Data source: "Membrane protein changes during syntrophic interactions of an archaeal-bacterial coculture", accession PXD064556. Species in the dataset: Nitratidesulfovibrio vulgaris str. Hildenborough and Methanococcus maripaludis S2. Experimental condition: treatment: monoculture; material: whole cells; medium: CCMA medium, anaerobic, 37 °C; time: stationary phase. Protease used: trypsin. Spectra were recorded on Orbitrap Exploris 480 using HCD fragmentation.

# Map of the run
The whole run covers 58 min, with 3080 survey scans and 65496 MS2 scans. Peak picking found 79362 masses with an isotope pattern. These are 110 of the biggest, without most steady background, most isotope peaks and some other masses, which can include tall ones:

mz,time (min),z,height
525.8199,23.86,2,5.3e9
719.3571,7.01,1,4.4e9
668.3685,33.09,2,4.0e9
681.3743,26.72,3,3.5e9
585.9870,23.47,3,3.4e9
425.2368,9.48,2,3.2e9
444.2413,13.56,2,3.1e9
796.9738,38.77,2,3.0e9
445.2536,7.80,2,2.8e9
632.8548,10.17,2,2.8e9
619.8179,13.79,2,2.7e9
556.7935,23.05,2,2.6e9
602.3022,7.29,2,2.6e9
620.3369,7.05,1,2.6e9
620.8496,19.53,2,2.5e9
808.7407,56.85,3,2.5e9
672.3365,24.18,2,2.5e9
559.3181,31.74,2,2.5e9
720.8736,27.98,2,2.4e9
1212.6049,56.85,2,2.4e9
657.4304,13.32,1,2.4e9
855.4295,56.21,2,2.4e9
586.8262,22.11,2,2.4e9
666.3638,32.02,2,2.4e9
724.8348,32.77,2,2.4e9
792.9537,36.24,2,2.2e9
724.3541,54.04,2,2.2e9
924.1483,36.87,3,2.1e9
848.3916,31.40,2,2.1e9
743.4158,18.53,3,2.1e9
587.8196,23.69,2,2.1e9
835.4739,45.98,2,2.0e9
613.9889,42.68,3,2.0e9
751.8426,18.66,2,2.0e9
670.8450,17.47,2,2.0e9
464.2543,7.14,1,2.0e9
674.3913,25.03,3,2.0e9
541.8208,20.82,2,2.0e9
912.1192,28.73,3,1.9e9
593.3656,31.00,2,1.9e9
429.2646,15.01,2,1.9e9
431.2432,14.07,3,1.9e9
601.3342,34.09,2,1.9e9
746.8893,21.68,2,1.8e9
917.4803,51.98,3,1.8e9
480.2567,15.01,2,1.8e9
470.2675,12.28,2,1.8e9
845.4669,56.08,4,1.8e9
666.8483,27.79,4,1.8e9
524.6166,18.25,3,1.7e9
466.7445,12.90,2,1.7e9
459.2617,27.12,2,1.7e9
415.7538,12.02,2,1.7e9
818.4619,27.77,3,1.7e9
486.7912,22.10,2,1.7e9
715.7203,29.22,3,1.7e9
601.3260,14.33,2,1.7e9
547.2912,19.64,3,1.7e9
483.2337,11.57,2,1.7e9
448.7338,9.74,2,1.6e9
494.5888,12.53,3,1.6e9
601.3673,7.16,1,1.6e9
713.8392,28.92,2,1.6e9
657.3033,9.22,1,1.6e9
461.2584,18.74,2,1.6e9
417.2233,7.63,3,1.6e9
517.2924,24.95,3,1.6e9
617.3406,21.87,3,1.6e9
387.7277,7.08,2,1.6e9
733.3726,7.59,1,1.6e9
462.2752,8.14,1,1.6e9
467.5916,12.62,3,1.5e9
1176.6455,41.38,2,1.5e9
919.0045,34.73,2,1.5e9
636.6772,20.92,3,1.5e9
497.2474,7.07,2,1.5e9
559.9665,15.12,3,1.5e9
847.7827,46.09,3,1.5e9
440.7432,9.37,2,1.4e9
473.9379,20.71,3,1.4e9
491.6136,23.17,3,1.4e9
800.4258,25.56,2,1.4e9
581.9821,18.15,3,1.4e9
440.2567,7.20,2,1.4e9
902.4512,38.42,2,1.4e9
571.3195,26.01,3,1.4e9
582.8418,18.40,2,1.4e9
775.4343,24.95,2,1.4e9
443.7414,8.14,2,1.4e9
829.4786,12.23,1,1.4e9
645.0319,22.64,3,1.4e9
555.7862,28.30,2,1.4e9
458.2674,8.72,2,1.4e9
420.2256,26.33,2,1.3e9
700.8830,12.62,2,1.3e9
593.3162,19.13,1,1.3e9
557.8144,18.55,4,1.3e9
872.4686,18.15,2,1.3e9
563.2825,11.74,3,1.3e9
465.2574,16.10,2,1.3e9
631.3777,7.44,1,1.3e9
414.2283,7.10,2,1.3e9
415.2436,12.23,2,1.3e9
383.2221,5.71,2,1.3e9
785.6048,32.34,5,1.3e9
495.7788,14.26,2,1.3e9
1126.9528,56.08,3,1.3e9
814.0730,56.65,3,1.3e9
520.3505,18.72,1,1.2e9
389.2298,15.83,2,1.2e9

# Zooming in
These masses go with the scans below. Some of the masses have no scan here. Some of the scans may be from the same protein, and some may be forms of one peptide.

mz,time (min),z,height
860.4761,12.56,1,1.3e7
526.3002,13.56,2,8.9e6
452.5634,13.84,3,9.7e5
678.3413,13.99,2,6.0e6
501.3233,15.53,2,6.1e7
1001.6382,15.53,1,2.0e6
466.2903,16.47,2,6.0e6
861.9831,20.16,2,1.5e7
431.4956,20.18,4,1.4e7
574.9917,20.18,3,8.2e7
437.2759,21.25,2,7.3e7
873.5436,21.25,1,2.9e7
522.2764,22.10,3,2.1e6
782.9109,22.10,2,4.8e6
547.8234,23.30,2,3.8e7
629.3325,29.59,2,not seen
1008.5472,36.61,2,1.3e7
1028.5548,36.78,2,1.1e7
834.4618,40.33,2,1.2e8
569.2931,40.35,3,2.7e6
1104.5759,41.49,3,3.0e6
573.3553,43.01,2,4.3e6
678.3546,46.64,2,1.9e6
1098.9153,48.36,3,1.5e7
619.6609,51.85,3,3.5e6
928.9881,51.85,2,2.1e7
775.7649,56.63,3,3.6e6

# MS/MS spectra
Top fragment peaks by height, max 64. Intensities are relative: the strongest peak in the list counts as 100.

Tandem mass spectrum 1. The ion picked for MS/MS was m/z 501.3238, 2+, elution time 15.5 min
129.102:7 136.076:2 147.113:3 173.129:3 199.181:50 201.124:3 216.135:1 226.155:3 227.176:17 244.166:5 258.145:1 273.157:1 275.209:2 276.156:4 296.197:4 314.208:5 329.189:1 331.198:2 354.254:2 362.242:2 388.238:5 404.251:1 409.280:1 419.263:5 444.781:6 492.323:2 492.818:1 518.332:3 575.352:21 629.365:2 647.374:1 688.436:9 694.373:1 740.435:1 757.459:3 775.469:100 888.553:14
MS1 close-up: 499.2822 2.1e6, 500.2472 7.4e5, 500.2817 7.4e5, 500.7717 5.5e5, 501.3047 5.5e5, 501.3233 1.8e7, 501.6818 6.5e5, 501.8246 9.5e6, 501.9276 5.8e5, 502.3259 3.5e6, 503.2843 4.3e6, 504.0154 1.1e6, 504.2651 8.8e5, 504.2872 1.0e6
Call: IISLGVGSKK, secure
Protein: Translation initiation factor 2 subunit gamma (eif2g, Q6LXY6)
Interpreted peaks:
129.102 7 y1-H2O
136.076 2 ?
147.113 3 y1
173.129 3 int. IS-CO
199.181 50 a2
201.124 3 int. IS
216.135 1 int. SK
226.155 3 ?
227.176 17 b2
244.166 5 ?
258.145 1 int. SLG
273.157 1 int. GSK
275.209 2 y2
276.156 4 ?
296.197 4 b3-H2O
314.208 5 b3
329.189 1 ?
331.198 2 ?
354.254 2 ?
362.242 2 y3
388.238 5 y8++
404.251 1 ?
409.280 1 b4-H2O
419.263 5 y4
444.781 6 y9++
492.323 2 ?
492.818 1 ?
518.332 3 y5
575.352 21 y6
629.365 2 ?
647.374 1 ?
688.436 9 y7
694.373 1 ?
740.435 1 ?
757.459 3 y8-H2O
775.469 100 y8
888.553 14 y9

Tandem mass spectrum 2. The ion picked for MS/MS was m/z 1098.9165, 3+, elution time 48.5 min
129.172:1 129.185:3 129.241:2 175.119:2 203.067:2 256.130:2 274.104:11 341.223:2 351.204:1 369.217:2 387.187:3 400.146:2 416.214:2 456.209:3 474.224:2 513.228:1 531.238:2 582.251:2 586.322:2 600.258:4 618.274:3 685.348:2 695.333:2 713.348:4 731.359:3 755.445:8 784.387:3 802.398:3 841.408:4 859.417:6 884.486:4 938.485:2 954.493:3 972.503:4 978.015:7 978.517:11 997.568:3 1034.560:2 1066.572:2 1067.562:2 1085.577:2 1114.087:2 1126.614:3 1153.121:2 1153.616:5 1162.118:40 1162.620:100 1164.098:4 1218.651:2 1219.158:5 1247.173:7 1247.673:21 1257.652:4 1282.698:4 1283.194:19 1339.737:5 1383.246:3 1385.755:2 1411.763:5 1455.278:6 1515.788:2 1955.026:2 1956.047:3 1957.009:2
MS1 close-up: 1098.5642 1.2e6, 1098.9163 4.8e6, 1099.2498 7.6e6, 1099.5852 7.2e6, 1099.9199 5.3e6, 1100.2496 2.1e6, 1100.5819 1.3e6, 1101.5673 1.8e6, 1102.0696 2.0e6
Call: SDALSGSLAGIPGTLPETLEKMEIEPQLLER, secure
Protein: Translation initiation factor 2 subunit gamma (eif2g, Q6LXY6)
Interpreted peaks:
129.172 1 ?
129.185 3 ?
129.241 2 ?
175.119 2 y1
203.067 2 b2
256.130 2 int. PGT
274.104 11 b3
341.223 2 ?
351.204 1 ?
369.217 2 y6-H2O++
387.187 3 b4
400.146 2 ?
416.214 2 ?
456.209 3 b5-H2O
474.224 2 b5
513.228 1 b6-H2O
531.238 2 b6
582.251 2 ?
586.322 2 ?
600.258 4 b7-H2O
618.274 3 b7
685.348 2 ?
695.333 2 ?
713.348 4 b8-H2O
731.359 3 b8
755.445 8 y6
784.387 3 b9-H2O
802.398 3 b9
841.408 4 b10-H2O
859.417 6 b10
884.486 4 y7
938.485 2 ?
954.493 3 b11-H2O
972.503 4 b11
978.015 7 y16++
978.517 11 y16++ 13C
997.568 3 y8
1034.560 2 y17++
1066.572 2 ?
1067.562 2 ?
1085.577 2 ?
1114.087 2 ?
1126.614 3 y9
1153.121 2 y20-H2O++
1153.616 5 y20-NH3++
1162.118 40 y20++
1162.620 100 y20++ 13C
1164.098 4 ?
1218.651 2 y21++
1219.158 5 y21++ 13C
1247.173 7 y22++
1247.673 21 ?
1257.652 4 y10
1282.698 4 y23++
1283.194 19 ?
1339.737 5 ?
1383.246 3 ?
1385.755 2 y11
1411.763 5 ?
1455.278 6 ?
1515.788 2 ?
1955.026 2 y16
1956.047 3 ?
1957.009 2 ?

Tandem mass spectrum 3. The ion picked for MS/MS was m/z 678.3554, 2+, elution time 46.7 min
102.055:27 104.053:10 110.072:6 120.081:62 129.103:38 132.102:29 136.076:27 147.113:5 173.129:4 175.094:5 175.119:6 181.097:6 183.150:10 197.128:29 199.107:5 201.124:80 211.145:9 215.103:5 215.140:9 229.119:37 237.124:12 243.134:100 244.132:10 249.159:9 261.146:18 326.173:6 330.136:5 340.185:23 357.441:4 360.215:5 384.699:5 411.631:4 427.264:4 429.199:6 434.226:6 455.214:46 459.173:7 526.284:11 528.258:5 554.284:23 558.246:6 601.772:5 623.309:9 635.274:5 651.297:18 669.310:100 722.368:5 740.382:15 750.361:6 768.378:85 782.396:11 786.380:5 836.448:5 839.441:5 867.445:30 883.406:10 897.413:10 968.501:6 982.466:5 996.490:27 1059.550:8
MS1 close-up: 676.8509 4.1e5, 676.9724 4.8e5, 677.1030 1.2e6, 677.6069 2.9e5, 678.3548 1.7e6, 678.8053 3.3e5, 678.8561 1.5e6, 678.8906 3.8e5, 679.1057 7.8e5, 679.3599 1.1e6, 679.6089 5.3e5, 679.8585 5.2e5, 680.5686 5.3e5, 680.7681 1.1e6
Call: DIPLEDVDVVEI, probable
Protein: UPF0212 protein MMP1509 (MMP1509, P0CW69)
Interpreted peaks:
102.055 27 imm(E)
104.053 10 ?
110.072 6 ?
120.081 62 ?
129.103 38 ?
132.102 29 y1
136.076 27 ?
147.113 5 ?
173.129 4 ?
175.094 5 ?
175.119 6 ?
181.097 6 ?
183.150 10 ?
197.128 29 ?
199.107 5 ?
201.124 80 a2
211.145 9 ?
215.103 5 ?
215.140 9 ?
229.119 37 b2
237.124 12 ?
243.134 100 y2-H2O
244.132 10 ?
249.159 9 ?
261.146 18 y2
326.173 6 b3
330.136 5 ?
340.185 23 ?
357.441 4 ?
360.215 5 y3
384.699 5 ?
411.631 4 ?
427.264 4 ?
429.199 6 int. DVDV
434.226 6 ?
455.214 46 int. PLED
459.173 7 int. EDVD
526.284 11 ?
528.258 5 ?
554.284 23 int. PLEDV
558.246 6 ?
601.772 5 ?
623.309 9 ?
635.274 5 ?
651.297 18 ?
669.310 100 int. PLEDVD
722.368 5 ?
740.382 15 ?
750.361 6 ?
768.378 85 ?
782.396 11 b7
786.380 5 ?
836.448 5 ?
839.441 5 ?
867.445 30 ?
883.406 10 ?
897.413 10 b8
968.501 6 a9
982.466 5 ?
996.490 27 b9
1059.550 8 ?

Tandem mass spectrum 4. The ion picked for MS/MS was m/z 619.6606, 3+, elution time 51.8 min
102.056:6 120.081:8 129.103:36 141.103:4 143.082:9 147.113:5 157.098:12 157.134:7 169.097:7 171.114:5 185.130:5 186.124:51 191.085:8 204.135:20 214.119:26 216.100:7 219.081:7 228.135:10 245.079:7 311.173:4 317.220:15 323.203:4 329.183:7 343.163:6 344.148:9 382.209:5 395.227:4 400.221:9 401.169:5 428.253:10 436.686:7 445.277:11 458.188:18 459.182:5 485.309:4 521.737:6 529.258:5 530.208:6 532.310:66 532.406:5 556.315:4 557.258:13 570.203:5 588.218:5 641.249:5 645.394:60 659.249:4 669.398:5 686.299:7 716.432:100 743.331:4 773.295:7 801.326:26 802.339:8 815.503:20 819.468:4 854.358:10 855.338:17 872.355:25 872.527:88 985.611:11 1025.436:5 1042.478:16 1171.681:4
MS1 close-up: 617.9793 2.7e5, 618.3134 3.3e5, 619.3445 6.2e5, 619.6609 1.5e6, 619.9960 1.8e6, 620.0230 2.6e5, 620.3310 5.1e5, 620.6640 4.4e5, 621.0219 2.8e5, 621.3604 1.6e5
Call: NVEDVEDAIGVAISQIGK, secure
Protein: UPF0212 protein MMP1509 (MMP1509, P0CW69)
Interpreted peaks:
102.056 6 imm(E)
120.081 8 ?
129.103 36 y1-H2O
141.103 4 ?
143.082 9 ?
147.113 5 y1
157.098 12 int. GV
157.134 7 int. AI-CO
169.097 7 ?
171.114 5 int. IG
185.130 5 int. AI
186.124 51 a2
191.085 8 ?
204.135 20 y2
214.119 26 b2
216.100 7 int. SQ
219.081 7 ?
228.135 10 int. GVA
245.079 7 int. ED
311.173 4 int. ISQ-H2O
317.220 15 y3
323.203 4 y6++
329.183 7 int. ISQ
343.163 6 b3
344.148 9 int. VED
382.209 5 ?
395.227 4 ?
400.221 9 int. AISQ
401.169 5 ?
428.253 10 y4-NH3
436.686 7 ?
445.277 11 y4
458.188 18 b4
459.182 5 ?
485.309 4 ?
521.737 6 ?
529.258 5 ?
530.208 6 ?
532.310 66 y5
532.406 5 ?
556.315 4 ?
557.258 13 b5
570.203 5 ?
588.218 5 ?
641.249 5 ?
645.394 60 y6
659.249 4 ?
669.398 5 ?
686.299 7 b6
716.432 100 y7
743.331 4 ?
773.295 7 ?
801.326 26 b7
802.339 8 ?
815.503 20 y8
819.468 4 ?
854.358 10 b8-H2O
855.338 17 b8-NH3
872.355 25 b8
872.527 88 y9
985.611 11 y10
1025.436 5 b10-NH3
1042.478 16 b10
1171.681 4 y12

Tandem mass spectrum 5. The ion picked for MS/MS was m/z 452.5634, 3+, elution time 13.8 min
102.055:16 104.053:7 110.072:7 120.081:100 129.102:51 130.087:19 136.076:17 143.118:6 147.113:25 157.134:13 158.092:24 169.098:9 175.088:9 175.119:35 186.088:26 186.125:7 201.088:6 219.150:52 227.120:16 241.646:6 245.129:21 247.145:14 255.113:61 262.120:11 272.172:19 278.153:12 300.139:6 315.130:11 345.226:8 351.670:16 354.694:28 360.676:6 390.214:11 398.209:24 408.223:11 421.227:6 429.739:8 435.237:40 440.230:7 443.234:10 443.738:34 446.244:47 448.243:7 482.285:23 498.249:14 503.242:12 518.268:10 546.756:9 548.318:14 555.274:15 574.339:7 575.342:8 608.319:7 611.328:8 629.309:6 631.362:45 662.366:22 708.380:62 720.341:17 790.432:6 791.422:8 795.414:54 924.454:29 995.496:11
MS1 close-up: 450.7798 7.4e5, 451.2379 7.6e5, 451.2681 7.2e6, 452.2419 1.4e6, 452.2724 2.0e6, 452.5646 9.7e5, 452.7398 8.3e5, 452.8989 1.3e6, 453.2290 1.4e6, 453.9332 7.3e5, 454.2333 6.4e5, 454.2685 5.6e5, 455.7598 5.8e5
Call: VFNAESPEHAVR, secure
Protein: UPF0212 protein MMP1509 (MMP1509, P0CW69)
Interpreted peaks:
102.055 16 imm(E)
104.053 7 ?
110.072 7 imm(H)
120.081 100 imm(F)
129.102 51 ?
130.087 19 ?
136.076 17 ?
143.118 6 ?
147.113 25 ?
157.134 13 ?
158.092 24 y1-NH3
169.098 9 ?
175.088 9 ?
175.119 35 y1
186.088 26 int. NA
186.125 7 ?
201.088 6 int. AE
219.150 52 a2
227.120 16 ?
241.646 6 y4++
245.129 21 ?
247.145 14 b2
255.113 61 ?
262.120 11 int. FN
272.172 19 ?
278.153 12 ?
300.139 6 ?
315.130 11 int. NAE
345.226 8 y3
351.670 16 ?
354.694 28 y6++
360.676 6 ?
390.214 11 ?
398.209 24 y7++
408.223 11 ?
421.227 6 ?
429.739 8 ?
435.237 40 ?
440.230 7 ?
443.234 10 ?
443.738 34 ?
446.244 47 ?
448.243 7 ?
482.285 23 y4
498.249 14 y9++
503.242 12 ?
518.268 10 ?
546.756 9 y10-NH3++
548.318 14 ?
555.274 15 y10++
574.339 7 ?
575.342 8 ?
608.319 7 ?
611.328 8 y5
629.309 6 ?
631.362 45 ?
662.366 22 ?
708.380 62 y6
720.341 17 ?
790.432 6 ?
791.422 8 ?
795.414 54 y7
924.454 29 y8
995.496 11 y9

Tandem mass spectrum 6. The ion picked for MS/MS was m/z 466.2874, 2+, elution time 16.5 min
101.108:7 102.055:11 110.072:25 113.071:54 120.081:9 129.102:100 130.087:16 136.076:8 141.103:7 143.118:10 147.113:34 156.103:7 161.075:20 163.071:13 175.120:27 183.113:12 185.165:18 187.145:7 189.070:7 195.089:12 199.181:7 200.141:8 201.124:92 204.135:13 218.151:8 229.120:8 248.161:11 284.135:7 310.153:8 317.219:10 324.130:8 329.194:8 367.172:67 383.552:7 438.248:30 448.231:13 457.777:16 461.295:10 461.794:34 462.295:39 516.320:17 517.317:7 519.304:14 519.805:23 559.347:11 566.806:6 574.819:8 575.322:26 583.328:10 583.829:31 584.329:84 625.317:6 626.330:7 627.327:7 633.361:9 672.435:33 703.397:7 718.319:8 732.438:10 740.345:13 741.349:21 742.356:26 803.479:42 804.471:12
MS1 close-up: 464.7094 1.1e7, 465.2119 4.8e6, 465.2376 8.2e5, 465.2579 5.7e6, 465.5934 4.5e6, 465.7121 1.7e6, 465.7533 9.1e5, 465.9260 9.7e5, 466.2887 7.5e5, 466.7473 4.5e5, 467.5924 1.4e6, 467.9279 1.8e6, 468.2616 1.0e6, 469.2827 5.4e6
Call: not identified

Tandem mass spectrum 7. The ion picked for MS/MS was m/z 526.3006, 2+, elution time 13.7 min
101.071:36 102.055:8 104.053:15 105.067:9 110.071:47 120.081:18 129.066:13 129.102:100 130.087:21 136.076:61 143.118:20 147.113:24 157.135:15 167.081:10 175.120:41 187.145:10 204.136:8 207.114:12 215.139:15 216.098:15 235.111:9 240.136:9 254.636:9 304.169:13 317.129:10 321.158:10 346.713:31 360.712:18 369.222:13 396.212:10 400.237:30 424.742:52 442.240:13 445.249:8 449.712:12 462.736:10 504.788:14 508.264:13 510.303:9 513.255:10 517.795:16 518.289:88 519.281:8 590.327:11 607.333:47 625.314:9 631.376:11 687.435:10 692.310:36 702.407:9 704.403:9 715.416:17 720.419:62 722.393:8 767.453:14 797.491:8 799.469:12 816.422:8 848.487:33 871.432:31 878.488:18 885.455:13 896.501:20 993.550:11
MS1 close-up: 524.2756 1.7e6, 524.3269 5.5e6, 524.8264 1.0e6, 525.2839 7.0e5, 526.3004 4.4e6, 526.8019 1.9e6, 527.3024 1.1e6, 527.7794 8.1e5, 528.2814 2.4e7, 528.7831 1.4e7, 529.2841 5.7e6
Call: no peptide assigned

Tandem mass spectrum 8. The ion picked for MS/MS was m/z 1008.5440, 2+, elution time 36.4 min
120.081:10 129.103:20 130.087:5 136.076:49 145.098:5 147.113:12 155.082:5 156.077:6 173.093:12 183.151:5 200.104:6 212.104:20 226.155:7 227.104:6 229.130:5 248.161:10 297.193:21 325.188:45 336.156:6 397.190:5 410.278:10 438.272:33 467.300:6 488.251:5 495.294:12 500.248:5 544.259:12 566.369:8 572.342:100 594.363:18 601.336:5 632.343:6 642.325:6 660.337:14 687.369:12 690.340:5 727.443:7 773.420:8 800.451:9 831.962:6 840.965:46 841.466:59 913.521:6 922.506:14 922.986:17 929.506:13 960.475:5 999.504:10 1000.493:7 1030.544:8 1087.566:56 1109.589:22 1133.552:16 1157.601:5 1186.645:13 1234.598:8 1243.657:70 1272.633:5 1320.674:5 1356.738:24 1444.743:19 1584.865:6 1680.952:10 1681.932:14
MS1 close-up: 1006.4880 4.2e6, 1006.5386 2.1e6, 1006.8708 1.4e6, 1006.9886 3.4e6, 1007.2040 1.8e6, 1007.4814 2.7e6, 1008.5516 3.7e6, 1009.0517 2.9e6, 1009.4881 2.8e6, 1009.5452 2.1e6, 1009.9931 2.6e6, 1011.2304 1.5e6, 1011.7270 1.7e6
Call: TAYPGGLIGVGTELDPNLTK, secure
Protein: Translation initiation factor 2 subunit gamma (eif2g, Q6LXY6)
Interpreted peaks:
120.081 10 ?
129.103 20 y1-H2O
130.087 5 y1-NH3
136.076 49 imm(Y)
145.098 5 a2
147.113 12 y1
155.082 5 b2-H2O
156.077 6 ?
173.093 12 b2
183.151 5 ?
200.104 6 ?
212.104 20 int. PN
226.155 7 ?
227.104 6 ?
229.130 5 ?
248.161 10 y2
297.193 21 ?
325.188 45 int. PNL
336.156 6 b3
397.190 5 ?
410.278 10 ?
438.272 33 int. PGGLI
467.300 6 ?
488.251 5 ?
495.294 12 int. PGGLIG
500.248 5 ?
544.259 12 ?
566.369 8 ?
572.342 100 y5
594.363 18 ?
601.336 5 ?
632.343 6 a7
642.325 6 b7-H2O
660.337 14 b7
687.369 12 y6
690.340 5 ?
727.443 7 ?
773.420 8 b8
800.451 9 y7
831.962 6 y17-H2O++
840.965 46 y17++
841.466 59 y17++ 13C
913.521 6 ?
922.506 14 y18++
922.986 17 ?
929.506 13 b10
960.475 5 ?
999.504 10 ?
1000.493 7 ?
1030.544 8 y9
1087.566 56 ?
1109.589 22 ?
1133.552 16 ?
1157.601 5 ?
1186.645 13 y11
1234.598 8 ?
1243.657 70 y12
1272.633 5 ?
1320.674 5 ?
1356.738 24 y13
1444.743 19 b15
1584.865 6 ?
1680.952 10 ?
1681.932 14 ?

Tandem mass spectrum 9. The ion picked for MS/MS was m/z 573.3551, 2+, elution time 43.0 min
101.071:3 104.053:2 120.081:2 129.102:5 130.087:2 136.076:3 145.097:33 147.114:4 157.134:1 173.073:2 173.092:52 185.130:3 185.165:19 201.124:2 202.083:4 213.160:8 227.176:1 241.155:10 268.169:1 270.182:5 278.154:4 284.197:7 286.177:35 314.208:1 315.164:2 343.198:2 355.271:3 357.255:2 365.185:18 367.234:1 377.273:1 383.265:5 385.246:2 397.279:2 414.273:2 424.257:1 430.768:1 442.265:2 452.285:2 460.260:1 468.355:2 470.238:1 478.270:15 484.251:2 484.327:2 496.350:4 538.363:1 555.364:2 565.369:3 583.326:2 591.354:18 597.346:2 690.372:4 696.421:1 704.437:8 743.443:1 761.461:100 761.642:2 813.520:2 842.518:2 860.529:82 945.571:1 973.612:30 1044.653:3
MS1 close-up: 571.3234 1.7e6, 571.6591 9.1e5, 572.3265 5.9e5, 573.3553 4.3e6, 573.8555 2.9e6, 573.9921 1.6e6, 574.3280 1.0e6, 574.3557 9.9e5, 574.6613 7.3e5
Call: TAIVGILLSMK, secure
Protein: UPF0212 protein MMP1509 (MMP1509, P0CW69)
Interpreted peaks:
101.071 3 ?
104.053 2 imm(M)
120.081 2 ?
129.102 5 y1-H2O
130.087 2 y1-NH3
136.076 3 ?
145.097 33 a2
147.114 4 y1
157.134 1 int. AI-CO
173.073 2 ?
173.092 52 b2
185.130 3 int. AI
185.165 19 int. IV-CO
201.124 2 int. LS
202.083 4 ?
213.160 8 int. IV
227.176 1 int. IL
241.155 10 ?
268.169 1 b3-H2O
270.182 5 int. IVG
278.154 4 y2
284.197 7 int. AIV
286.177 35 b3
314.208 1 int. LLS
315.164 2 ?
343.198 2 ?
355.271 3 ?
357.255 2 ?
365.185 18 y3
367.234 1 b4-H2O
377.273 1 ?
383.265 5 int. IVGI
385.246 2 b4
397.279 2 int. GILL
414.273 2 a5
424.257 1 b5-H2O
430.768 1 y8++
442.265 2 b5
452.285 2 ?
460.260 1 y4-H2O
468.355 2 ?
470.238 1 ?
478.270 15 y4
484.251 2 ?
484.327 2 ?
496.350 4 ?
538.363 1 ?
555.364 2 ?
565.369 3 ?
583.326 2 ?
591.354 18 y5
597.346 2 ?
690.372 4 ?
696.421 1 ?
704.437 8 y6
743.443 1 y7-H2O
761.461 100 y7
761.642 2 ?
813.520 2 ?
842.518 2 y8-H2O
860.529 82 y8
945.571 1 ?
973.612 30 y9
1044.653 3 y10

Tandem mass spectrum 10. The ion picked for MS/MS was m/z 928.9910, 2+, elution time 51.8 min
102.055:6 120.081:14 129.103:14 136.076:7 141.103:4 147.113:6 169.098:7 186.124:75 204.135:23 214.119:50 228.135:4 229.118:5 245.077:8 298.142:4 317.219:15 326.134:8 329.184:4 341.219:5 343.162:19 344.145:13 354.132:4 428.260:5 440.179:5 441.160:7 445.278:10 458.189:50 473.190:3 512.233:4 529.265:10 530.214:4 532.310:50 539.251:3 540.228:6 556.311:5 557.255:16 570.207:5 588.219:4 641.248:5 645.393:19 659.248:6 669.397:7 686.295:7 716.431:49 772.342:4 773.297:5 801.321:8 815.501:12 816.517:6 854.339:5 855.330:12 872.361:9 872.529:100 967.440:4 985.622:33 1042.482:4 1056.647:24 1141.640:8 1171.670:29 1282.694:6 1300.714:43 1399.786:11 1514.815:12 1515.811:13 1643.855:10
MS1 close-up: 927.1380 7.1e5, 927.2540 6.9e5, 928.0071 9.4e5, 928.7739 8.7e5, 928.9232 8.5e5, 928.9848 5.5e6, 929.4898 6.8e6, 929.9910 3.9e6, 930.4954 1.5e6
The same neutral mass as scan 4, in a different charge state and at about the same time. Shared peaks include scan 4's y3, y4, y5, y6, y7, y8, y9 and y12.
Call: NVEDVEDAIGVAISQIGK, secure
Protein: UPF0212 protein MMP1509 (MMP1509, P0CW69)
Interpreted peaks:
102.055 6 imm(E)
120.081 14 ?
129.103 14 y1-H2O
136.076 7 ?
141.103 4 ?
147.113 6 y1
169.098 7 ?
186.124 75 a2
204.135 23 y2
214.119 50 b2
228.135 4 int. GVA
229.118 5 int. VE
245.077 8 int. ED
298.142 4 ?
317.219 15 y3
326.134 8 b3-NH3
329.184 4 int. ISQ
341.219 5 int. AIGV
343.162 19 b3
344.145 13 int. VED
354.132 4 ?
428.260 5 ?
440.179 5 b4-H2O
441.160 7 b4-NH3
445.278 10 y4
458.189 50 b4
473.190 3 int. EDVE
512.233 4 ?
529.265 10 a5
530.214 4 ?
532.310 50 y5
539.251 3 b5-H2O
540.228 6 b5-NH3
556.311 5 ?
557.255 16 b5
570.207 5 ?
588.219 4 ?
641.248 5 ?
645.393 19 y6
659.248 6 ?
669.397 7 ?
686.295 7 b6
716.431 49 y7
772.342 4 ?
773.297 5 ?
801.321 8 b7
815.501 12 y8
816.517 6 ?
854.339 5 ?
855.330 12 ?
872.361 9 b8
872.529 100 y9
967.440 4 b9-H2O
985.622 33 ?
1042.482 4 b10
1056.647 24 y11
1141.640 8 ?
1171.670 29 y12
1282.694 6 y13-H2O
1300.714 43 y13
1399.786 11 y14
1514.815 12 y15
1515.811 13 y15 13C
1643.855 10 y16

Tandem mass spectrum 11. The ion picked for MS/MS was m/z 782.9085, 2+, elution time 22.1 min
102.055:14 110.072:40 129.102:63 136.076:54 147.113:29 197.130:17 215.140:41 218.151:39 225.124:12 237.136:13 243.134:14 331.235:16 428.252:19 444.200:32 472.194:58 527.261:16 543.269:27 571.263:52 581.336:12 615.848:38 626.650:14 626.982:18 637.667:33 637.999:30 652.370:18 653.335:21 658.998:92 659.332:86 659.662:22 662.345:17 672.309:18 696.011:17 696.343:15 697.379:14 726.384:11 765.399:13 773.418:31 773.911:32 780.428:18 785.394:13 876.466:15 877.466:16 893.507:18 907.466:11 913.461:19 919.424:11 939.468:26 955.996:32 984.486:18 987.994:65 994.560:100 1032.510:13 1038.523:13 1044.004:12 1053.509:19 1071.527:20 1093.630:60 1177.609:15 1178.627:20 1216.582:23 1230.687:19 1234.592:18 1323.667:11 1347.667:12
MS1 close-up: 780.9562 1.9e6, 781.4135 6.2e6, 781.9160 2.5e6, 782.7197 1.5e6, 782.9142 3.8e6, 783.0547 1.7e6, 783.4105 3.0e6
Call: GNYHVTLQASYIAK, secure
Protein: UPF0212 protein MMP1509 (MMP1509, P0CW69)
Interpreted peaks:
102.055 14 ?
110.072 40 imm(H)
129.102 63 y1-H2O
136.076 54 imm(Y)
147.113 29 y1
197.130 17 int. TL-H2O
215.140 41 int. TL
218.151 39 y2
225.124 12 ?
237.136 13 int. HV
243.134 14 ?
331.235 16 y3
428.252 19 ?
444.200 32 a4
472.194 58 b4
527.261 16 b10-H2O++
543.269 27 a5
571.263 52 b5
581.336 12 y5
615.848 38 y11++
626.650 14 ?
626.982 18 ?
637.667 33 ?
637.999 30 ?
652.370 18 y6
653.335 21 ?
658.998 92 ?
659.332 86 ?
659.662 22 ?
662.345 17 ?
672.309 18 b6
696.011 17 ?
696.343 15 ?
697.379 14 y12++
726.384 11 ?
765.399 13 ?
773.418 31 ?
773.911 32 p-H2O++
780.428 18 y7
785.394 13 b7
876.466 15 ?
877.466 16 ?
893.507 18 y8
907.466 11 ?
913.461 19 b8
919.424 11 ?
939.468 26 ?
955.996 32 ?
984.486 18 b9
987.994 65 ?
994.560 100 y9
1032.510 13 ?
1038.523 13 ?
1044.004 12 ?
1053.509 19 b10-H2O
1071.527 20 b10
1093.630 60 y10
1177.609 15 ?
1178.627 20 ?
1216.582 23 b11-H2O
1230.687 19 y11
1234.592 18 b11
1323.667 11 ?
1347.667 12 b12

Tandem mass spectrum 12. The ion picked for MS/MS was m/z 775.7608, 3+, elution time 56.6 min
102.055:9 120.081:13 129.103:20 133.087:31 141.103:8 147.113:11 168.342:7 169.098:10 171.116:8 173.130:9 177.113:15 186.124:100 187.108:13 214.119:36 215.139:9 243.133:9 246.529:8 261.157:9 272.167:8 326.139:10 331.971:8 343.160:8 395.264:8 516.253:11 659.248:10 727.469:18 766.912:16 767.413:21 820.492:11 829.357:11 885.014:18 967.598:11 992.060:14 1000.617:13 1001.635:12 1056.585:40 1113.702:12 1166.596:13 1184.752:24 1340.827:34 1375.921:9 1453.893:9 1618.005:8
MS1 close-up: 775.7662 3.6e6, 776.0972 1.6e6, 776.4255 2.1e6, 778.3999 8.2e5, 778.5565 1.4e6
Against scan 10, this peptide measures about 468.29 Da heavier. Shared peaks include scan 10's b2, b3 and y1. Moved by the same mass: that scan's y5 to 1000.617 (y9 here), y6 to 1113.702 (y10 here), y9 to 1340.827 (y13 here).
Call: NVEDVEDAIGVAISQIGKLLNK, secure
Protein: UPF0212 protein MMP1509 (MMP1509, P0CW69)
Interpreted peaks:
102.055 9 imm(E)
120.081 13 ?
129.103 20 y1-H2O
133.087 31 ?
141.103 8 ?
147.113 11 y1
168.342 7 ?
169.098 10 ?
171.116 8 ?
173.130 9 ?
177.113 15 ?
186.124 100 a2
187.108 13 ?
214.119 36 b2
215.139 9 ?
243.133 9 ?
246.529 8 ?
261.157 9 y2
272.167 8 ?
326.139 10 b3-NH3
331.971 8 ?
343.160 8 b3
395.264 8 ?
516.253 11 ?
659.248 10 ?
727.469 18 y14++
766.912 16 ?
767.413 21 ?
820.492 11 y16++
829.357 11 ?
885.014 18 y17++
967.598 11 ?
992.060 14 y19++
1000.617 13 y9
1001.635 12 ?
1056.585 40 y20++
1113.702 12 y10
1166.596 13 ?
1184.752 24 y11
1340.827 34 y13
1375.921 9 ?
1453.893 9 ?
1618.005 8 ?

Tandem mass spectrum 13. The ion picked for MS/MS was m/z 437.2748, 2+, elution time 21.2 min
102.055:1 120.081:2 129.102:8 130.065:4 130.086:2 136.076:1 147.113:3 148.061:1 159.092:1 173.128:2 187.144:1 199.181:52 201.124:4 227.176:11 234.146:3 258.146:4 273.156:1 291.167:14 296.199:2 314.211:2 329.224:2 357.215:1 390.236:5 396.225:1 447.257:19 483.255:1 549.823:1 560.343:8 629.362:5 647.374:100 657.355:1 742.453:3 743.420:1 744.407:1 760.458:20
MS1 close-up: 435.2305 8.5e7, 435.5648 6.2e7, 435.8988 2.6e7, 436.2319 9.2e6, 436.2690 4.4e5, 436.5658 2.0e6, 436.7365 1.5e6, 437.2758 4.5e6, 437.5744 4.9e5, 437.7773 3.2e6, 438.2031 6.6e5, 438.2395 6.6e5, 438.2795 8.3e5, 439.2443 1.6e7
Against scan 1, this peptide measures about 128.10 Da lighter. The peaks in common include that scan's b2, b3 and y1. Shifted by that mass: scan 1's y3 to 234.146 (y2 here), y4 to 291.167 (y3 here), y5 to 390.236 (y4 here), y6 to 447.257 (y5 here), y7 to 560.343 (y6 here).
Call: IISLGVGSK, secure
Protein: Translation initiation factor 2 subunit gamma (eif2g, Q6LXY6)
Interpreted peaks:
102.055 1 ?
120.081 2 ?
129.102 8 y1-H2O
130.065 4 ?
130.086 2 y1-NH3
136.076 1 ?
147.113 3 y1
148.061 1 ?
159.092 1 ?
173.128 2 int. IS-CO
187.144 1 ?
199.181 52 a2
201.124 4 int. IS
227.176 11 b2
234.146 3 y2
258.146 4 int. SLG
273.156 1 y3-H2O
291.167 14 y3
296.199 2 b3-H2O
314.211 2 b3
329.224 2 ?
357.215 1 int. SLGV
390.236 5 y4
396.225 1 ?
447.257 19 y5
483.255 1 ?
549.823 1 ?
560.343 8 y6
629.362 5 y7-H2O
647.374 100 y7
657.355 1 ?
742.453 3 y8-H2O
743.420 1 ?
744.407 1 ?
760.458 20 y8

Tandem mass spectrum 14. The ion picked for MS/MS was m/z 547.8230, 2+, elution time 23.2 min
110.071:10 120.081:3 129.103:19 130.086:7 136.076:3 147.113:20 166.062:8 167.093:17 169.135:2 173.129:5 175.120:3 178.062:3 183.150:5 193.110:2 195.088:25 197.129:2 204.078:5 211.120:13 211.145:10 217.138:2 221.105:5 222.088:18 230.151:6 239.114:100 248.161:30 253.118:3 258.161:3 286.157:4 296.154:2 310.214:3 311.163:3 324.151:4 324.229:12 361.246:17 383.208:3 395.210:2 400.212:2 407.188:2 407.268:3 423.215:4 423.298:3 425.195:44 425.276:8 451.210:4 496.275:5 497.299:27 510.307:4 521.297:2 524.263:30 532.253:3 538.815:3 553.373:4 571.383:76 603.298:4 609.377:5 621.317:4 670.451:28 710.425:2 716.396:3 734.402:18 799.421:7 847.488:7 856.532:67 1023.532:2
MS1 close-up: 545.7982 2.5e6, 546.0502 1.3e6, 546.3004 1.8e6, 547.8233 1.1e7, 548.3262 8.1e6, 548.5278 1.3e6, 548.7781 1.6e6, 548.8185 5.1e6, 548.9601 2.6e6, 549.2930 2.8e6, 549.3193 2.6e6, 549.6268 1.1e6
Call: THWVPIITK, secure
Protein: Translation initiation factor 2 subunit gamma (eif2g, Q6LXY6)
Interpreted peaks:
110.071 10 imm(H)
120.081 3 ?
129.103 19 y1-H2O
130.086 7 y1-NH3
136.076 3 ?
147.113 20 y1
166.062 8 ?
167.093 17 ?
169.135 2 int. VP-CO
173.129 5 ?
175.120 3 ?
178.062 3 ?
183.150 5 int. PI-CO
193.110 2 ?
195.088 25 ?
197.129 2 int. VP
204.078 5 ?
211.120 13 a2
211.145 10 int. PI
217.138 2 ?
221.105 5 b2-H2O
222.088 18 ?
230.151 6 y2-H2O
239.114 100 b2
248.161 30 y2
253.118 3 ?
258.161 3 int. WV-CO
286.157 4 int. WV
296.154 2 ?
310.214 3 int. VPI
311.163 3 b5++
324.151 4 ?
324.229 12 int. PII
361.246 17 y3
383.208 3 int. WVP
395.210 2 ?
400.212 2 ?
407.188 2 b3-H2O
407.268 3 ?
423.215 4 int. HWV
423.298 3 int. VPII
425.195 44 b3
425.276 8 int. PIIT
451.210 4 ?
496.275 5 ?
497.299 27 y8++
510.307 4 ?
521.297 2 ?
524.263 30 b4
532.253 3 ?
538.815 3 p-H2O++
553.373 4 y5-H2O
571.383 76 y5
603.298 4 ?
609.377 5 ?
621.317 4 b5
670.451 28 y6
710.425 2 ?
716.396 3 b6-H2O
734.402 18 b6
799.421 7 ?
847.488 7 b7
856.532 67 y7
1023.532 2 ?

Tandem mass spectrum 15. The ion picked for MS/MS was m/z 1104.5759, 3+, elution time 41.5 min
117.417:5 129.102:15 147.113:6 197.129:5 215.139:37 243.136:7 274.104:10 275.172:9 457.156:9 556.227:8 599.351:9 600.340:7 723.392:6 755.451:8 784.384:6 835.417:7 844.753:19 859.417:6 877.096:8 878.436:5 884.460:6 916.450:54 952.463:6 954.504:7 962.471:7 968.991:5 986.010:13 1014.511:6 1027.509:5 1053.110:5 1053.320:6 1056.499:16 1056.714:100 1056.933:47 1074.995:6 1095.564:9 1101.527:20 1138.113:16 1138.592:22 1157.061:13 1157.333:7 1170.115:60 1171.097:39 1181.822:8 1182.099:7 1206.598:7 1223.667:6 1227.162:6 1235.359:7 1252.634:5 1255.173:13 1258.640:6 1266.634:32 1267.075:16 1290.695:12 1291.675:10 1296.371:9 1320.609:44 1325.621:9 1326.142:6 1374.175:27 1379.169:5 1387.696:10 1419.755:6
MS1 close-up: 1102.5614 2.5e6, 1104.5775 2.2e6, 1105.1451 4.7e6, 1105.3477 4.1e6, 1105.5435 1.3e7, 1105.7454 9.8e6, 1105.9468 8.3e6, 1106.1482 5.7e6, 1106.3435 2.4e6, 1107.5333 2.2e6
Call: SDALSGSLAGIPGTLPETLEKM(+15.99)EIEPQLLER via the M+1 peak, uncertain
Protein: Translation initiation factor 2 subunit gamma (eif2g, Q6LXY6), if the peptide is right
Interpreted peaks:
117.417 5 ?
129.102 15 ?
147.113 6 ?
197.129 5 ?
215.139 37 ?
243.136 7 ?
274.104 10 b3
275.172 9 ?
457.156 9 ?
556.227 8 ?
599.351 9 ?
600.340 7 ?
723.392 6 ?
755.451 8 y6
784.384 6 b9-H2O
835.417 7 ?
844.753 19 ?
859.417 6 b10
877.096 8 ?
878.436 5 ?
884.460 6 ?
916.450 54 ?
952.463 6 ?
954.504 7 b11-H2O
962.471 7 ?
968.991 5 ?
986.010 13 y16++
1014.511 6 ?
1027.509 5 ?
1053.110 5 ?
1053.320 6 ?
1056.499 16 ?
1056.714 100 ?
1056.933 47 ?
1074.995 6 ?
1095.564 9 ?
1101.527 20 ?
1138.113 16 y20-CH4SO++
1138.592 22 ?
1157.061 13 ?
1157.333 7 ?
1170.115 60 y20++
1171.097 39 ?
1181.822 8 ?
1182.099 7 ?
1206.598 7 ?
1223.667 6 ?
1227.162 6 ?
1235.359 7 ?
1252.634 5 ?
1255.173 13 y22++
1258.640 6 ?
1266.634 32 ?
1267.075 16 ?
1290.695 12 y23++
1291.675 10 ?
1296.371 9 ?
1320.609 44 ?
1325.621 9 ?
1326.142 6 ?
1374.175 27 ?
1379.169 5 ?
1387.696 10 ?
1419.755 6 b16-H2O

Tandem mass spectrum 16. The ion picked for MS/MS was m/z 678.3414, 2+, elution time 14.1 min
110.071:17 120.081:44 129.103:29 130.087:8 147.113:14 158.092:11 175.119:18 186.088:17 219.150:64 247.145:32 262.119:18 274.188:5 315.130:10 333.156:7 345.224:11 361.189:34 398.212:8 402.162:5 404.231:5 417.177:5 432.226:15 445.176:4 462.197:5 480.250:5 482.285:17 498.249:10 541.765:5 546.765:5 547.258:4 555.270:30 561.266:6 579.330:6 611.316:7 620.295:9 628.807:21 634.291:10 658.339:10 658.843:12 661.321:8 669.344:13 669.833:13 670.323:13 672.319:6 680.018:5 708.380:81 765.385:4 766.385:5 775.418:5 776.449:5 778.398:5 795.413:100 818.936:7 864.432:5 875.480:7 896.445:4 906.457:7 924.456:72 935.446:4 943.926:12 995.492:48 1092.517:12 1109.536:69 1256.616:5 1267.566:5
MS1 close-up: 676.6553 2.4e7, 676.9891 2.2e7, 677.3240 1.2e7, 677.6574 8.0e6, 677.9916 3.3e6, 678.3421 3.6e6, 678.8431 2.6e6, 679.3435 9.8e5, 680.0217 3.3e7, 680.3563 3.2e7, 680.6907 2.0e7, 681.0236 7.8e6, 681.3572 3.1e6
The same neutral mass as scan 5, in a different charge state and at about the same time. Recurring here: scan 5's y4, y6, y7, y7++, y8, y9, y9++ and y10++.
Call: VFNAESPEHAVR, secure
Protein: UPF0212 protein MMP1509 (MMP1509, P0CW69)
Interpreted peaks:
110.071 17 imm(H)
120.081 44 imm(F)
129.103 29 ?
130.087 8 ?
147.113 14 ?
158.092 11 y1-NH3
175.119 18 y1
186.088 17 int. NA
219.150 64 a2
247.145 32 b2
262.119 18 int. FN
274.188 5 y2
315.130 10 int. NAE
333.156 7 int. FNA
345.224 11 y3
361.189 34 b3
398.212 8 y7++
402.162 5 int. NAES
404.231 5 a4
417.177 5 ?
432.226 15 b4
445.176 4 ?
462.197 5 int. FNAE
480.250 5 ?
482.285 17 y4
498.249 10 y9++
541.765 5 ?
546.765 5 ?
547.258 4 ?
555.270 30 y10++
561.266 6 b5
579.330 6 ?
611.316 7 ?
620.295 9 y11-NH3++
628.807 21 y11++
634.291 10 ?
658.339 10 ?
658.843 12 ?
661.321 8 ?
669.344 13 ?
669.833 13 p-NH3++
670.323 13 ?
672.319 6 ?
680.018 5 ?
708.380 81 y6
765.385 4 ?
766.385 5 ?
775.418 5 ?
776.449 5 ?
778.398 5 ?
795.413 100 y7
818.936 7 ?
864.432 5 ?
875.480 7 ?
896.445 4 ?
906.457 7 ?
924.456 72 y8
935.446 4 ?
943.926 12 ?
995.492 48 y9
1092.517 12 y10-NH3
1109.536 69 y10
1256.616 5 y11
1267.566 5 ?

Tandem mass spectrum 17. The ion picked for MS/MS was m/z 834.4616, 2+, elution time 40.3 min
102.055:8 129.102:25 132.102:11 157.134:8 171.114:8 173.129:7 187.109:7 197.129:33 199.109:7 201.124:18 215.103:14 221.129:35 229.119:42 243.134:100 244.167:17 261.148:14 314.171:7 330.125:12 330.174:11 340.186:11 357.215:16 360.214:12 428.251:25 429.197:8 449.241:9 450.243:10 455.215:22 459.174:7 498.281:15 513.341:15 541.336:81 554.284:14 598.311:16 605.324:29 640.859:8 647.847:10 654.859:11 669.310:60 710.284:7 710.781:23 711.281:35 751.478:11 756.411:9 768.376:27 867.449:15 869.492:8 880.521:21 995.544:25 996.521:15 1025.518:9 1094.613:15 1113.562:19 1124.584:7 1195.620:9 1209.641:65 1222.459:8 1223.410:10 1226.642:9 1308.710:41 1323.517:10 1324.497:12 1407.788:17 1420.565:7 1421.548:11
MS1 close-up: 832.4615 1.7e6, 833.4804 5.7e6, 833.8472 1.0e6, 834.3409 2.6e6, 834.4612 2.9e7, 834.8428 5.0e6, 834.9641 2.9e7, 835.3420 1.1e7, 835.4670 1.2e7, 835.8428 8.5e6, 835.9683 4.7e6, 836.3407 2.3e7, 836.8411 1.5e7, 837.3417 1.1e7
Compared with scan 3, the neutral mass is about 312.21 Da heavier. The peaks in common include scan 3's y1, y2 and y3. Moved by the same mass: that scan's b2 to 541.336 (b5 here), b7 to 1094.613 (b10 here), b8 to 1209.641 (b11 here), b9 to 1308.710 (b12 here).
Call: ALKDIPLEDVDVVEI, secure
Protein: UPF0212 protein MMP1509 (MMP1509, P0CW69)
Interpreted peaks:
102.055 8 imm(E)
129.102 25 ?
132.102 11 y1
157.134 8 a2
171.114 8 ?
173.129 7 ?
187.109 7 int. DV-CO
197.129 33 ?
199.109 7 ?
201.124 18 int. DI-CO
215.103 14 int. DV
221.129 35 ?
229.119 42 int. DI
243.134 100 y2-H2O
244.167 17 ?
261.148 14 y2
314.171 7 int. VDV
330.125 12 ?
330.174 11 ?
340.186 11 int. PLE
357.215 16 int. LKD
360.214 12 y3
428.251 25 b4
429.197 8 int. DVDV
449.241 9 ?
450.243 10 ?
455.215 22 int. PLED
459.174 7 int. EDVD
498.281 15 b9++
513.341 15 a5
541.336 81 b5
554.284 14 int. PLEDV
598.311 16 ?
605.324 29 b11++
640.859 8 ?
647.847 10 ?
654.859 11 b12++
669.310 60 int. PLEDVD
710.284 7 ?
710.781 23 ?
711.281 35 ?
751.478 11 b7
756.411 9 ?
768.376 27 ?
867.449 15 ?
869.492 8 ?
880.521 21 b8
995.544 25 b9
996.521 15 ?
1025.518 9 ?
1094.613 15 b10
1113.562 19 ?
1124.584 7 ?
1195.620 9 ?
1209.641 65 b11
1222.459 8 ?
1223.410 10 ?
1226.642 9 ?
1308.710 41 b12
1323.517 10 ?
1324.497 12 ?
1407.788 17 b13
1420.565 7 ?
1421.548 11 ?

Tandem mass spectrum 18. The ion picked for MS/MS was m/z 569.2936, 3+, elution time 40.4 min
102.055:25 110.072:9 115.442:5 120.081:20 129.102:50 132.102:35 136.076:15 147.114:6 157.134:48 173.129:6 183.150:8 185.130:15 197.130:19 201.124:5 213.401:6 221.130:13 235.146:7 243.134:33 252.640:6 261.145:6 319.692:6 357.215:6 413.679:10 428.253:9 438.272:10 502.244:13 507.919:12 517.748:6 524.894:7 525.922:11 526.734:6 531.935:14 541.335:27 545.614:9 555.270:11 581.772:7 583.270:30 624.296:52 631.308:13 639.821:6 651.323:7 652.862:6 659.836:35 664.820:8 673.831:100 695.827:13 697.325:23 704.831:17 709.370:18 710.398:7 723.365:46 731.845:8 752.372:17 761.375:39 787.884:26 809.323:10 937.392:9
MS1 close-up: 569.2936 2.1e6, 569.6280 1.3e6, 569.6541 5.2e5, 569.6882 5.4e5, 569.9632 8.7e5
Compared with scan 17, this peptide measures about 37.95 Da heavier. Shared peaks include scan 17's b4, b5, y1 and y2. Moved by the same mass, divided by the ion's charge: that scan's b11++ to 624.296, b12++ to 673.831.
Call: ALKDIPLEDVDVVEI with a calcium ion in place of two protons (+37.947 Da); the site is not settled, probable
Protein: UPF0212 protein MMP1509 (MMP1509, P0CW69)
Interpreted peaks:
102.055 25 imm(E)
110.072 9 ?
115.442 5 ?
120.081 20 ?
129.102 50 ?
132.102 35 y1
136.076 15 ?
147.114 6 ?
157.134 48 a2
173.129 6 ?
183.150 8 ?
185.130 15 b2
197.130 19 ?
201.124 5 ?
213.401 6 ?
221.130 13 ?
235.146 7 ?
243.134 33 y2-H2O
252.640 6 ?
261.145 6 y2
319.692 6 ?
357.215 6 int. LKD
413.679 10 ?
428.253 9 b4
438.272 10 ?
502.244 13 ?
507.919 12 y13+++
517.748 6 ?
524.894 7 ?
525.922 11 ?
526.734 6 ?
531.935 14 ?
541.335 27 b5
545.614 9 y14+++
555.270 11 ?
581.772 7 ?
583.270 30 ?
624.296 52 b11++
631.308 13 ?
639.821 6 ?
651.323 7 ?
652.862 6 ?
659.836 35 ?
664.820 8 b12-H2O++
673.831 100 b12++
695.827 13 ?
697.325 23 ?
704.831 17 ?
709.370 18 ?
710.398 7 ?
723.365 46 b13++
731.845 8 ?
752.372 17 y13-H2O++
761.375 39 y13++
787.884 26 b14++
809.323 10 ?
937.392 9 y8-H2O

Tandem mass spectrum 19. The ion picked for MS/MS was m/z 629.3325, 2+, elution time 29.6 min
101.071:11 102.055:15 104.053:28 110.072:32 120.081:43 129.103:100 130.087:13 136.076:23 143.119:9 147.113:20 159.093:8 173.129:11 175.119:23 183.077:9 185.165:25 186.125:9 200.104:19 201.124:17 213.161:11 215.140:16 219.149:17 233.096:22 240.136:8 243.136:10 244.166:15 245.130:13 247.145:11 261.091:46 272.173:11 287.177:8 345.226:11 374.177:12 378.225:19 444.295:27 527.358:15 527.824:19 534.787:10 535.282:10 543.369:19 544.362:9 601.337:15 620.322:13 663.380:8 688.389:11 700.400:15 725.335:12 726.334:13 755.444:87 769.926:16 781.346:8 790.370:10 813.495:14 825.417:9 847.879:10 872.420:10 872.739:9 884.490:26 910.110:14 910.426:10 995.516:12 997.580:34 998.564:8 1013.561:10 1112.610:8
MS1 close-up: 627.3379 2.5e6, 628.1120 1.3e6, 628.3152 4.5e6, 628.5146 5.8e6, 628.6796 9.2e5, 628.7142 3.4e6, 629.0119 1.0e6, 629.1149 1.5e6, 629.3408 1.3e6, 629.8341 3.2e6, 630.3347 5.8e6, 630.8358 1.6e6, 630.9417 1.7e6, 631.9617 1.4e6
Relative to scan 2, the neutral mass is about 2037.08 Da lighter. The peaks in common include scan 2's y1, y6, y7 and y8.
Call: MEIEPQLLER, probable
Protein: Translation initiation factor 2 subunit gamma (eif2g, Q6LXY6)
Interpreted peaks:
101.071 11 imm(Q)
102.055 15 imm(E)
104.053 28 imm(M)
110.072 32 ?
120.081 43 ?
129.103 100 ?
130.087 13 ?
136.076 23 ?
143.119 9 ?
147.113 20 ?
159.093 8 ?
173.129 11 ?
175.119 23 y1
183.077 9 ?
185.165 25 ?
186.125 9 ?
200.104 19 ?
201.124 17 ?
213.161 11 ?
215.140 16 ?
219.149 17 ?
233.096 22 a2
240.136 8 ?
243.136 10 ?
244.166 15 ?
245.130 13 ?
247.145 11 ?
261.091 46 b2
272.173 11 ?
287.177 8 ?
345.226 11 ?
374.177 12 b3
378.225 19 y6++
444.295 27 ?
527.358 15 ?
527.824 19 ?
534.787 10 ?
535.282 10 ?
543.369 19 ?
544.362 9 ?
601.337 15 ?
620.322 13 p-H2O++
663.380 8 ?
688.389 11 ?
700.400 15 ?
725.335 12 ?
726.334 13 ?
755.444 87 y6
769.926 16 ?
781.346 8 ?
790.370 10 ?
813.495 14 ?
825.417 9 ?
847.879 10 ?
872.420 10 ?
872.739 9 ?
884.490 26 y7
910.110 14 ?
910.426 10 ?
995.516 12 ?
997.580 34 y8
998.564 8 ?
1013.561 10 ?
1112.610 8 ?

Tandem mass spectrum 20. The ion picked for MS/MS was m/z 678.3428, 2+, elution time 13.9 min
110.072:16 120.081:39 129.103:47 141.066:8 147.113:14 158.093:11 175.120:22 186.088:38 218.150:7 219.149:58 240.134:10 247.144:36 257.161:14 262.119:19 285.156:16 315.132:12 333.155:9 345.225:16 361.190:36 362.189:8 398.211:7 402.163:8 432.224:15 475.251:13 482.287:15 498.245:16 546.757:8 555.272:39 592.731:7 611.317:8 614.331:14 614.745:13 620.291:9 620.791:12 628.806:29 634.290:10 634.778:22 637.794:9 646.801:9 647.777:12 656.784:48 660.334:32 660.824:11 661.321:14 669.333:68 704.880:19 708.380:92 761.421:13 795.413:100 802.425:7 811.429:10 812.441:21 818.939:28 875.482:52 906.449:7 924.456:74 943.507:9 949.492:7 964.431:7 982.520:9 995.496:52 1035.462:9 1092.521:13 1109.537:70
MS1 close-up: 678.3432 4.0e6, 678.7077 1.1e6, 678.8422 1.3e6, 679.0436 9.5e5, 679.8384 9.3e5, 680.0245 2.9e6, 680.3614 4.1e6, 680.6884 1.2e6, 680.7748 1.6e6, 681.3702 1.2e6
Same neutral mass as scan 5, in a different charge state and at about the same time. Shared peaks include scan 5's y4, y6, y7, y7++, y8, y9, y9++ and y10++.
Call: VFNAESPEHAVR, secure
Protein: UPF0212 protein MMP1509 (MMP1509, P0CW69)
Interpreted peaks:
110.072 16 imm(H)
120.081 39 imm(F)
129.103 47 ?
141.066 8 ?
147.113 14 ?
158.093 11 y1-NH3
175.120 22 y1
186.088 38 int. NA
218.150 7 ?
219.149 58 a2
240.134 10 ?
247.144 36 b2
257.161 14 y2-NH3
262.119 19 int. FN
285.156 16 ?
315.132 12 int. NAE
333.155 9 int. FNA
345.225 16 y3
361.190 36 b3
362.189 8 ?
398.211 7 y7++
402.163 8 int. NAES
432.224 15 b4
475.251 13 ?
482.287 15 y4
498.245 16 y9++
546.757 8 y10-NH3++
555.272 39 y10++
592.731 7 ?
611.317 8 ?
614.331 14 ?
614.745 13 ?
620.291 9 y11-NH3++
620.791 12 y11-NH3++ 13C
628.806 29 y11++
634.290 10 ?
634.778 22 ?
637.794 9 ?
646.801 9 ?
647.777 12 ?
656.784 48 ?
660.334 32 ?
660.824 11 ?
661.321 14 ?
669.333 68 p-H2O++
704.880 19 ?
708.380 92 y6
761.421 13 ?
795.413 100 y7
802.425 7 ?
811.429 10 ?
812.441 21 ?
818.939 28 ?
875.482 52 ?
906.449 7 y8-H2O
924.456 74 y8
943.507 9 ?
949.492 7 ?
964.431 7 ?
982.520 9 ?
995.496 52 y9
1035.462 9 ?
1092.521 13 y10-NH3
1109.537 70 y10

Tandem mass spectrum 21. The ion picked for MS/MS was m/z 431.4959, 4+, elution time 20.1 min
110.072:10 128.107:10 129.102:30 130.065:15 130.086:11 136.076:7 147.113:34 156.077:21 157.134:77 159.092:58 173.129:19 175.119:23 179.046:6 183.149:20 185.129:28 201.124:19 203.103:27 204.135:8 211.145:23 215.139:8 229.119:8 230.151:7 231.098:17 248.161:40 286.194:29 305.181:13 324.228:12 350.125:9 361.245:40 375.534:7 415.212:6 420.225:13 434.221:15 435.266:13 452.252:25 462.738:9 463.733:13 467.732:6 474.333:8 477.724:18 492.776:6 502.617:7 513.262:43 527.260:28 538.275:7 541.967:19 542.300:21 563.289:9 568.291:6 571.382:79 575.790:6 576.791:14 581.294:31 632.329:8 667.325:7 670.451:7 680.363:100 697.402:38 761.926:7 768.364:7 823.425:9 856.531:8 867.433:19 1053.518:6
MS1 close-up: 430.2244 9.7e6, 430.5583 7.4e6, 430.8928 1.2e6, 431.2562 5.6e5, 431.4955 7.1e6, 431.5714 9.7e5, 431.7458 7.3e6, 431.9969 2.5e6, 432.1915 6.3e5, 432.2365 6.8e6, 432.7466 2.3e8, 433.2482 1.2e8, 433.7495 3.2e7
Relative to scan 14, this peptide measures about 628.32 Da heavier. Recurring here: scan 14's y1, y2, y3, y5, y6 and y7. Shifted by that mass: that scan's b2 to 867.433 (b8 here), b3 to 1053.518 (b9 here).
Call: VTEGNKTHWVPIITK, secure
Protein: Translation initiation factor 2 subunit gamma (eif2g, Q6LXY6)
Interpreted peaks:
110.072 10 imm(H)
128.107 10 ?
129.102 30 y1-H2O
130.065 15 ?
130.086 11 y1-NH3
136.076 7 ?
147.113 34 y1
156.077 21 ?
157.134 77 ?
159.092 58 imm(W)
173.129 19 a2
175.119 23 ?
179.046 6 ?
183.149 20 int. PI-CO
185.129 28 ?
201.124 19 b2
203.103 27 int. TE-CO
204.135 8 ?
211.145 23 int. PI
215.139 8 int. IT
229.119 8 ?
230.151 7 y2-H2O
231.098 17 int. TE
248.161 40 y2
286.194 29 y5++
305.181 13 ?
324.228 12 int. PII
350.125 9 ?
361.245 40 y3
375.534 7 ?
415.212 6 ?
420.225 13 ?
434.221 15 b8++
435.266 13 ?
452.252 25 ?
462.738 9 ?
463.733 13 ?
467.732 6 ?
474.333 8 y4
477.724 18 ?
492.776 6 ?
502.617 7 ?
513.262 43 ?
527.260 28 b9++
538.275 7 ?
541.967 19 y14+++
542.300 21 y14+++ 13C
563.289 9 ?
568.291 6 ?
571.382 79 y5
575.790 6 ?
576.791 14 b10++
581.294 31 ?
632.329 8 ?
667.325 7 ?
670.451 7 y6
680.363 100 ?
697.402 38 y12++
761.926 7 y13++
768.364 7 ?
823.425 9 ?
856.531 8 y7
867.433 19 b8
1053.518 6 b9

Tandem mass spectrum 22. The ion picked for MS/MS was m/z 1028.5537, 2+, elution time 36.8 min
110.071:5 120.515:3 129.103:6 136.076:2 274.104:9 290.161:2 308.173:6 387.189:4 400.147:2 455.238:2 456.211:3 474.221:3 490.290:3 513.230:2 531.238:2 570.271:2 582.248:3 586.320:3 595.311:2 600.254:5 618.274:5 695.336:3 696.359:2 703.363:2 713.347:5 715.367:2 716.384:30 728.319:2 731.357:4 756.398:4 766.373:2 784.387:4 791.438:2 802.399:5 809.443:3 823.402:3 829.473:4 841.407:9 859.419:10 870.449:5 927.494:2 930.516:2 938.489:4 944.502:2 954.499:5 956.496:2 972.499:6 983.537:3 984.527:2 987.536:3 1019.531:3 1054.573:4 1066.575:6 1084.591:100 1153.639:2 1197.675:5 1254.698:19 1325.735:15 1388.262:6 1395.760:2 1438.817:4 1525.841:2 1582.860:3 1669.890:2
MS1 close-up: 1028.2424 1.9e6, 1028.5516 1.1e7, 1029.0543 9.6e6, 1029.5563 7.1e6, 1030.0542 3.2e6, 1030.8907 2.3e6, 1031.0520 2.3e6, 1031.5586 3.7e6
Call: SDALSGSLAGIPGTLPETLEK, uncertain; alternatively SDALSGSLAGLPGTLPETLEK, uncertain
Protein: Translation initiation factor 2 subunit gamma (eif2g, Q6LXY6)
Interpreted peaks (first sequence):
110.071 5 ?
120.515 3 ?
129.103 6 y1-H2O
136.076 2 ?
274.104 9 b3
290.161 2 ?
308.173 6 ?
387.189 4 b4
400.147 2 ?
455.238 2 ?
456.211 3 b5-H2O
474.221 3 b5
490.290 3 y4
513.230 2 b6-H2O
531.238 2 b6
570.271 2 ?
582.248 3 ?
586.320 3 ?
595.311 2 int. PGTLPE
600.254 5 ?
618.274 5 b7
695.336 3 ?
696.359 2 ?
703.363 2 a8
713.347 5 b8-H2O
715.367 2 ?
716.384 30 y6
728.319 2 ?
731.357 4 b8
756.398 4 ?
766.373 2 ?
784.387 4 b9-H2O
791.438 2 ?
802.399 5 b9
809.443 3 ?
823.402 3 ?
829.473 4 y7
841.407 9 b10-H2O
859.419 10 b10
870.449 5 ?
927.494 2 ?
930.516 2 y8
938.489 4 ?
944.502 2 a11
954.499 5 b11-H2O
956.496 2 ?
972.499 6 b11
983.537 3 ?
984.527 2 ?
987.536 3 y9
1019.531 3 p-H2O++
1054.573 4 ?
1066.575 6 y10-H2O
1084.591 100 y10
1153.639 2 ?
1197.675 5 y11
1254.698 19 y12
1325.735 15 y13
1388.262 6 ?
1395.760 2 ?
1438.817 4 y14
1525.841 2 y15
1582.860 3 y16
1669.890 2 y17

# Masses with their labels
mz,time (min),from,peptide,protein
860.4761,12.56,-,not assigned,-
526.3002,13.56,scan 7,not assigned,-
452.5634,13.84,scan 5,VFNAESPEHAVR,MMP1509
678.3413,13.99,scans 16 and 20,VFNAESPEHAVR,MMP1509
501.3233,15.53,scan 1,IISLGVGSKK,eif2g
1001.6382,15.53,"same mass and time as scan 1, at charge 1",IISLGVGSKK,eif2g
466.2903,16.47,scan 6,not assigned,-
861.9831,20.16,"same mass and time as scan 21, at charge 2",VTEGNKTHWVPIITK,eif2g
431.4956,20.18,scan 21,VTEGNKTHWVPIITK,eif2g
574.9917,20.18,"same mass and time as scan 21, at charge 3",VTEGNKTHWVPIITK,eif2g
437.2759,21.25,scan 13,IISLGVGSK,eif2g
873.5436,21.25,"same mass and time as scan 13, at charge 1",IISLGVGSK,eif2g
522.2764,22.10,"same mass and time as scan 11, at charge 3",GNYHVTLQASYIAK,MMP1509
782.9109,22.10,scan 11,GNYHVTLQASYIAK,MMP1509
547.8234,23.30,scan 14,THWVPIITK,eif2g
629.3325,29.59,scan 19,MEIEPQLLER,eif2g
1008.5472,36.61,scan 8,TAYPGGLIGVGTELDPNLTK,eif2g
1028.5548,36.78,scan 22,SDALSGSLAGIPGTLPETLEK (I or L uncertain),eif2g
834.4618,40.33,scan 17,ALKDIPLEDVDVVEI,MMP1509
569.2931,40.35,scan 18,ALKDIPLEDVDVVEI with a calcium ion in place of two protons (+37.947 Da) (unlocalised),MMP1509
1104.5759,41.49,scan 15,SDALSGSLAGIPGTLPETLEKM(+15.99)EIEPQLLER via the M+1 peak (uncertain),"eif2g, if the peptide is right"
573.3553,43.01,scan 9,TAIVGILLSMK,MMP1509
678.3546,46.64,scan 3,DIPLEDVDVVEI,MMP1509
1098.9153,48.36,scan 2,SDALSGSLAGIPGTLPETLEKMEIEPQLLER,eif2g
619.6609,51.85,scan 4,NVEDVEDAIGVAISQIGK,MMP1509
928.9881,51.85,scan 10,NVEDVEDAIGVAISQIGK,MMP1509
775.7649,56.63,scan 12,NVEDVEDAIGVAISQIGKLLNK,MMP1509

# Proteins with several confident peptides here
- Scans 1, 2, 8, 13, 14, 19, 21 and 22: 8 peptides of Translation initiation factor 2 subunit gamma (eif2g, Q6LXY6). These scans cover residues 258-282 and 285-335 of its 410 residues. Scan 15 may belong here too.
- Scans 3, 4, 5, 9, 10, 11, 12, 16, 17, 18 and 20: 7 peptides of UPF0212 protein MMP1509 (MMP1509, P0CW69). These scans cover residues 2-37, 68-90 and 99-113 of its 113 residues.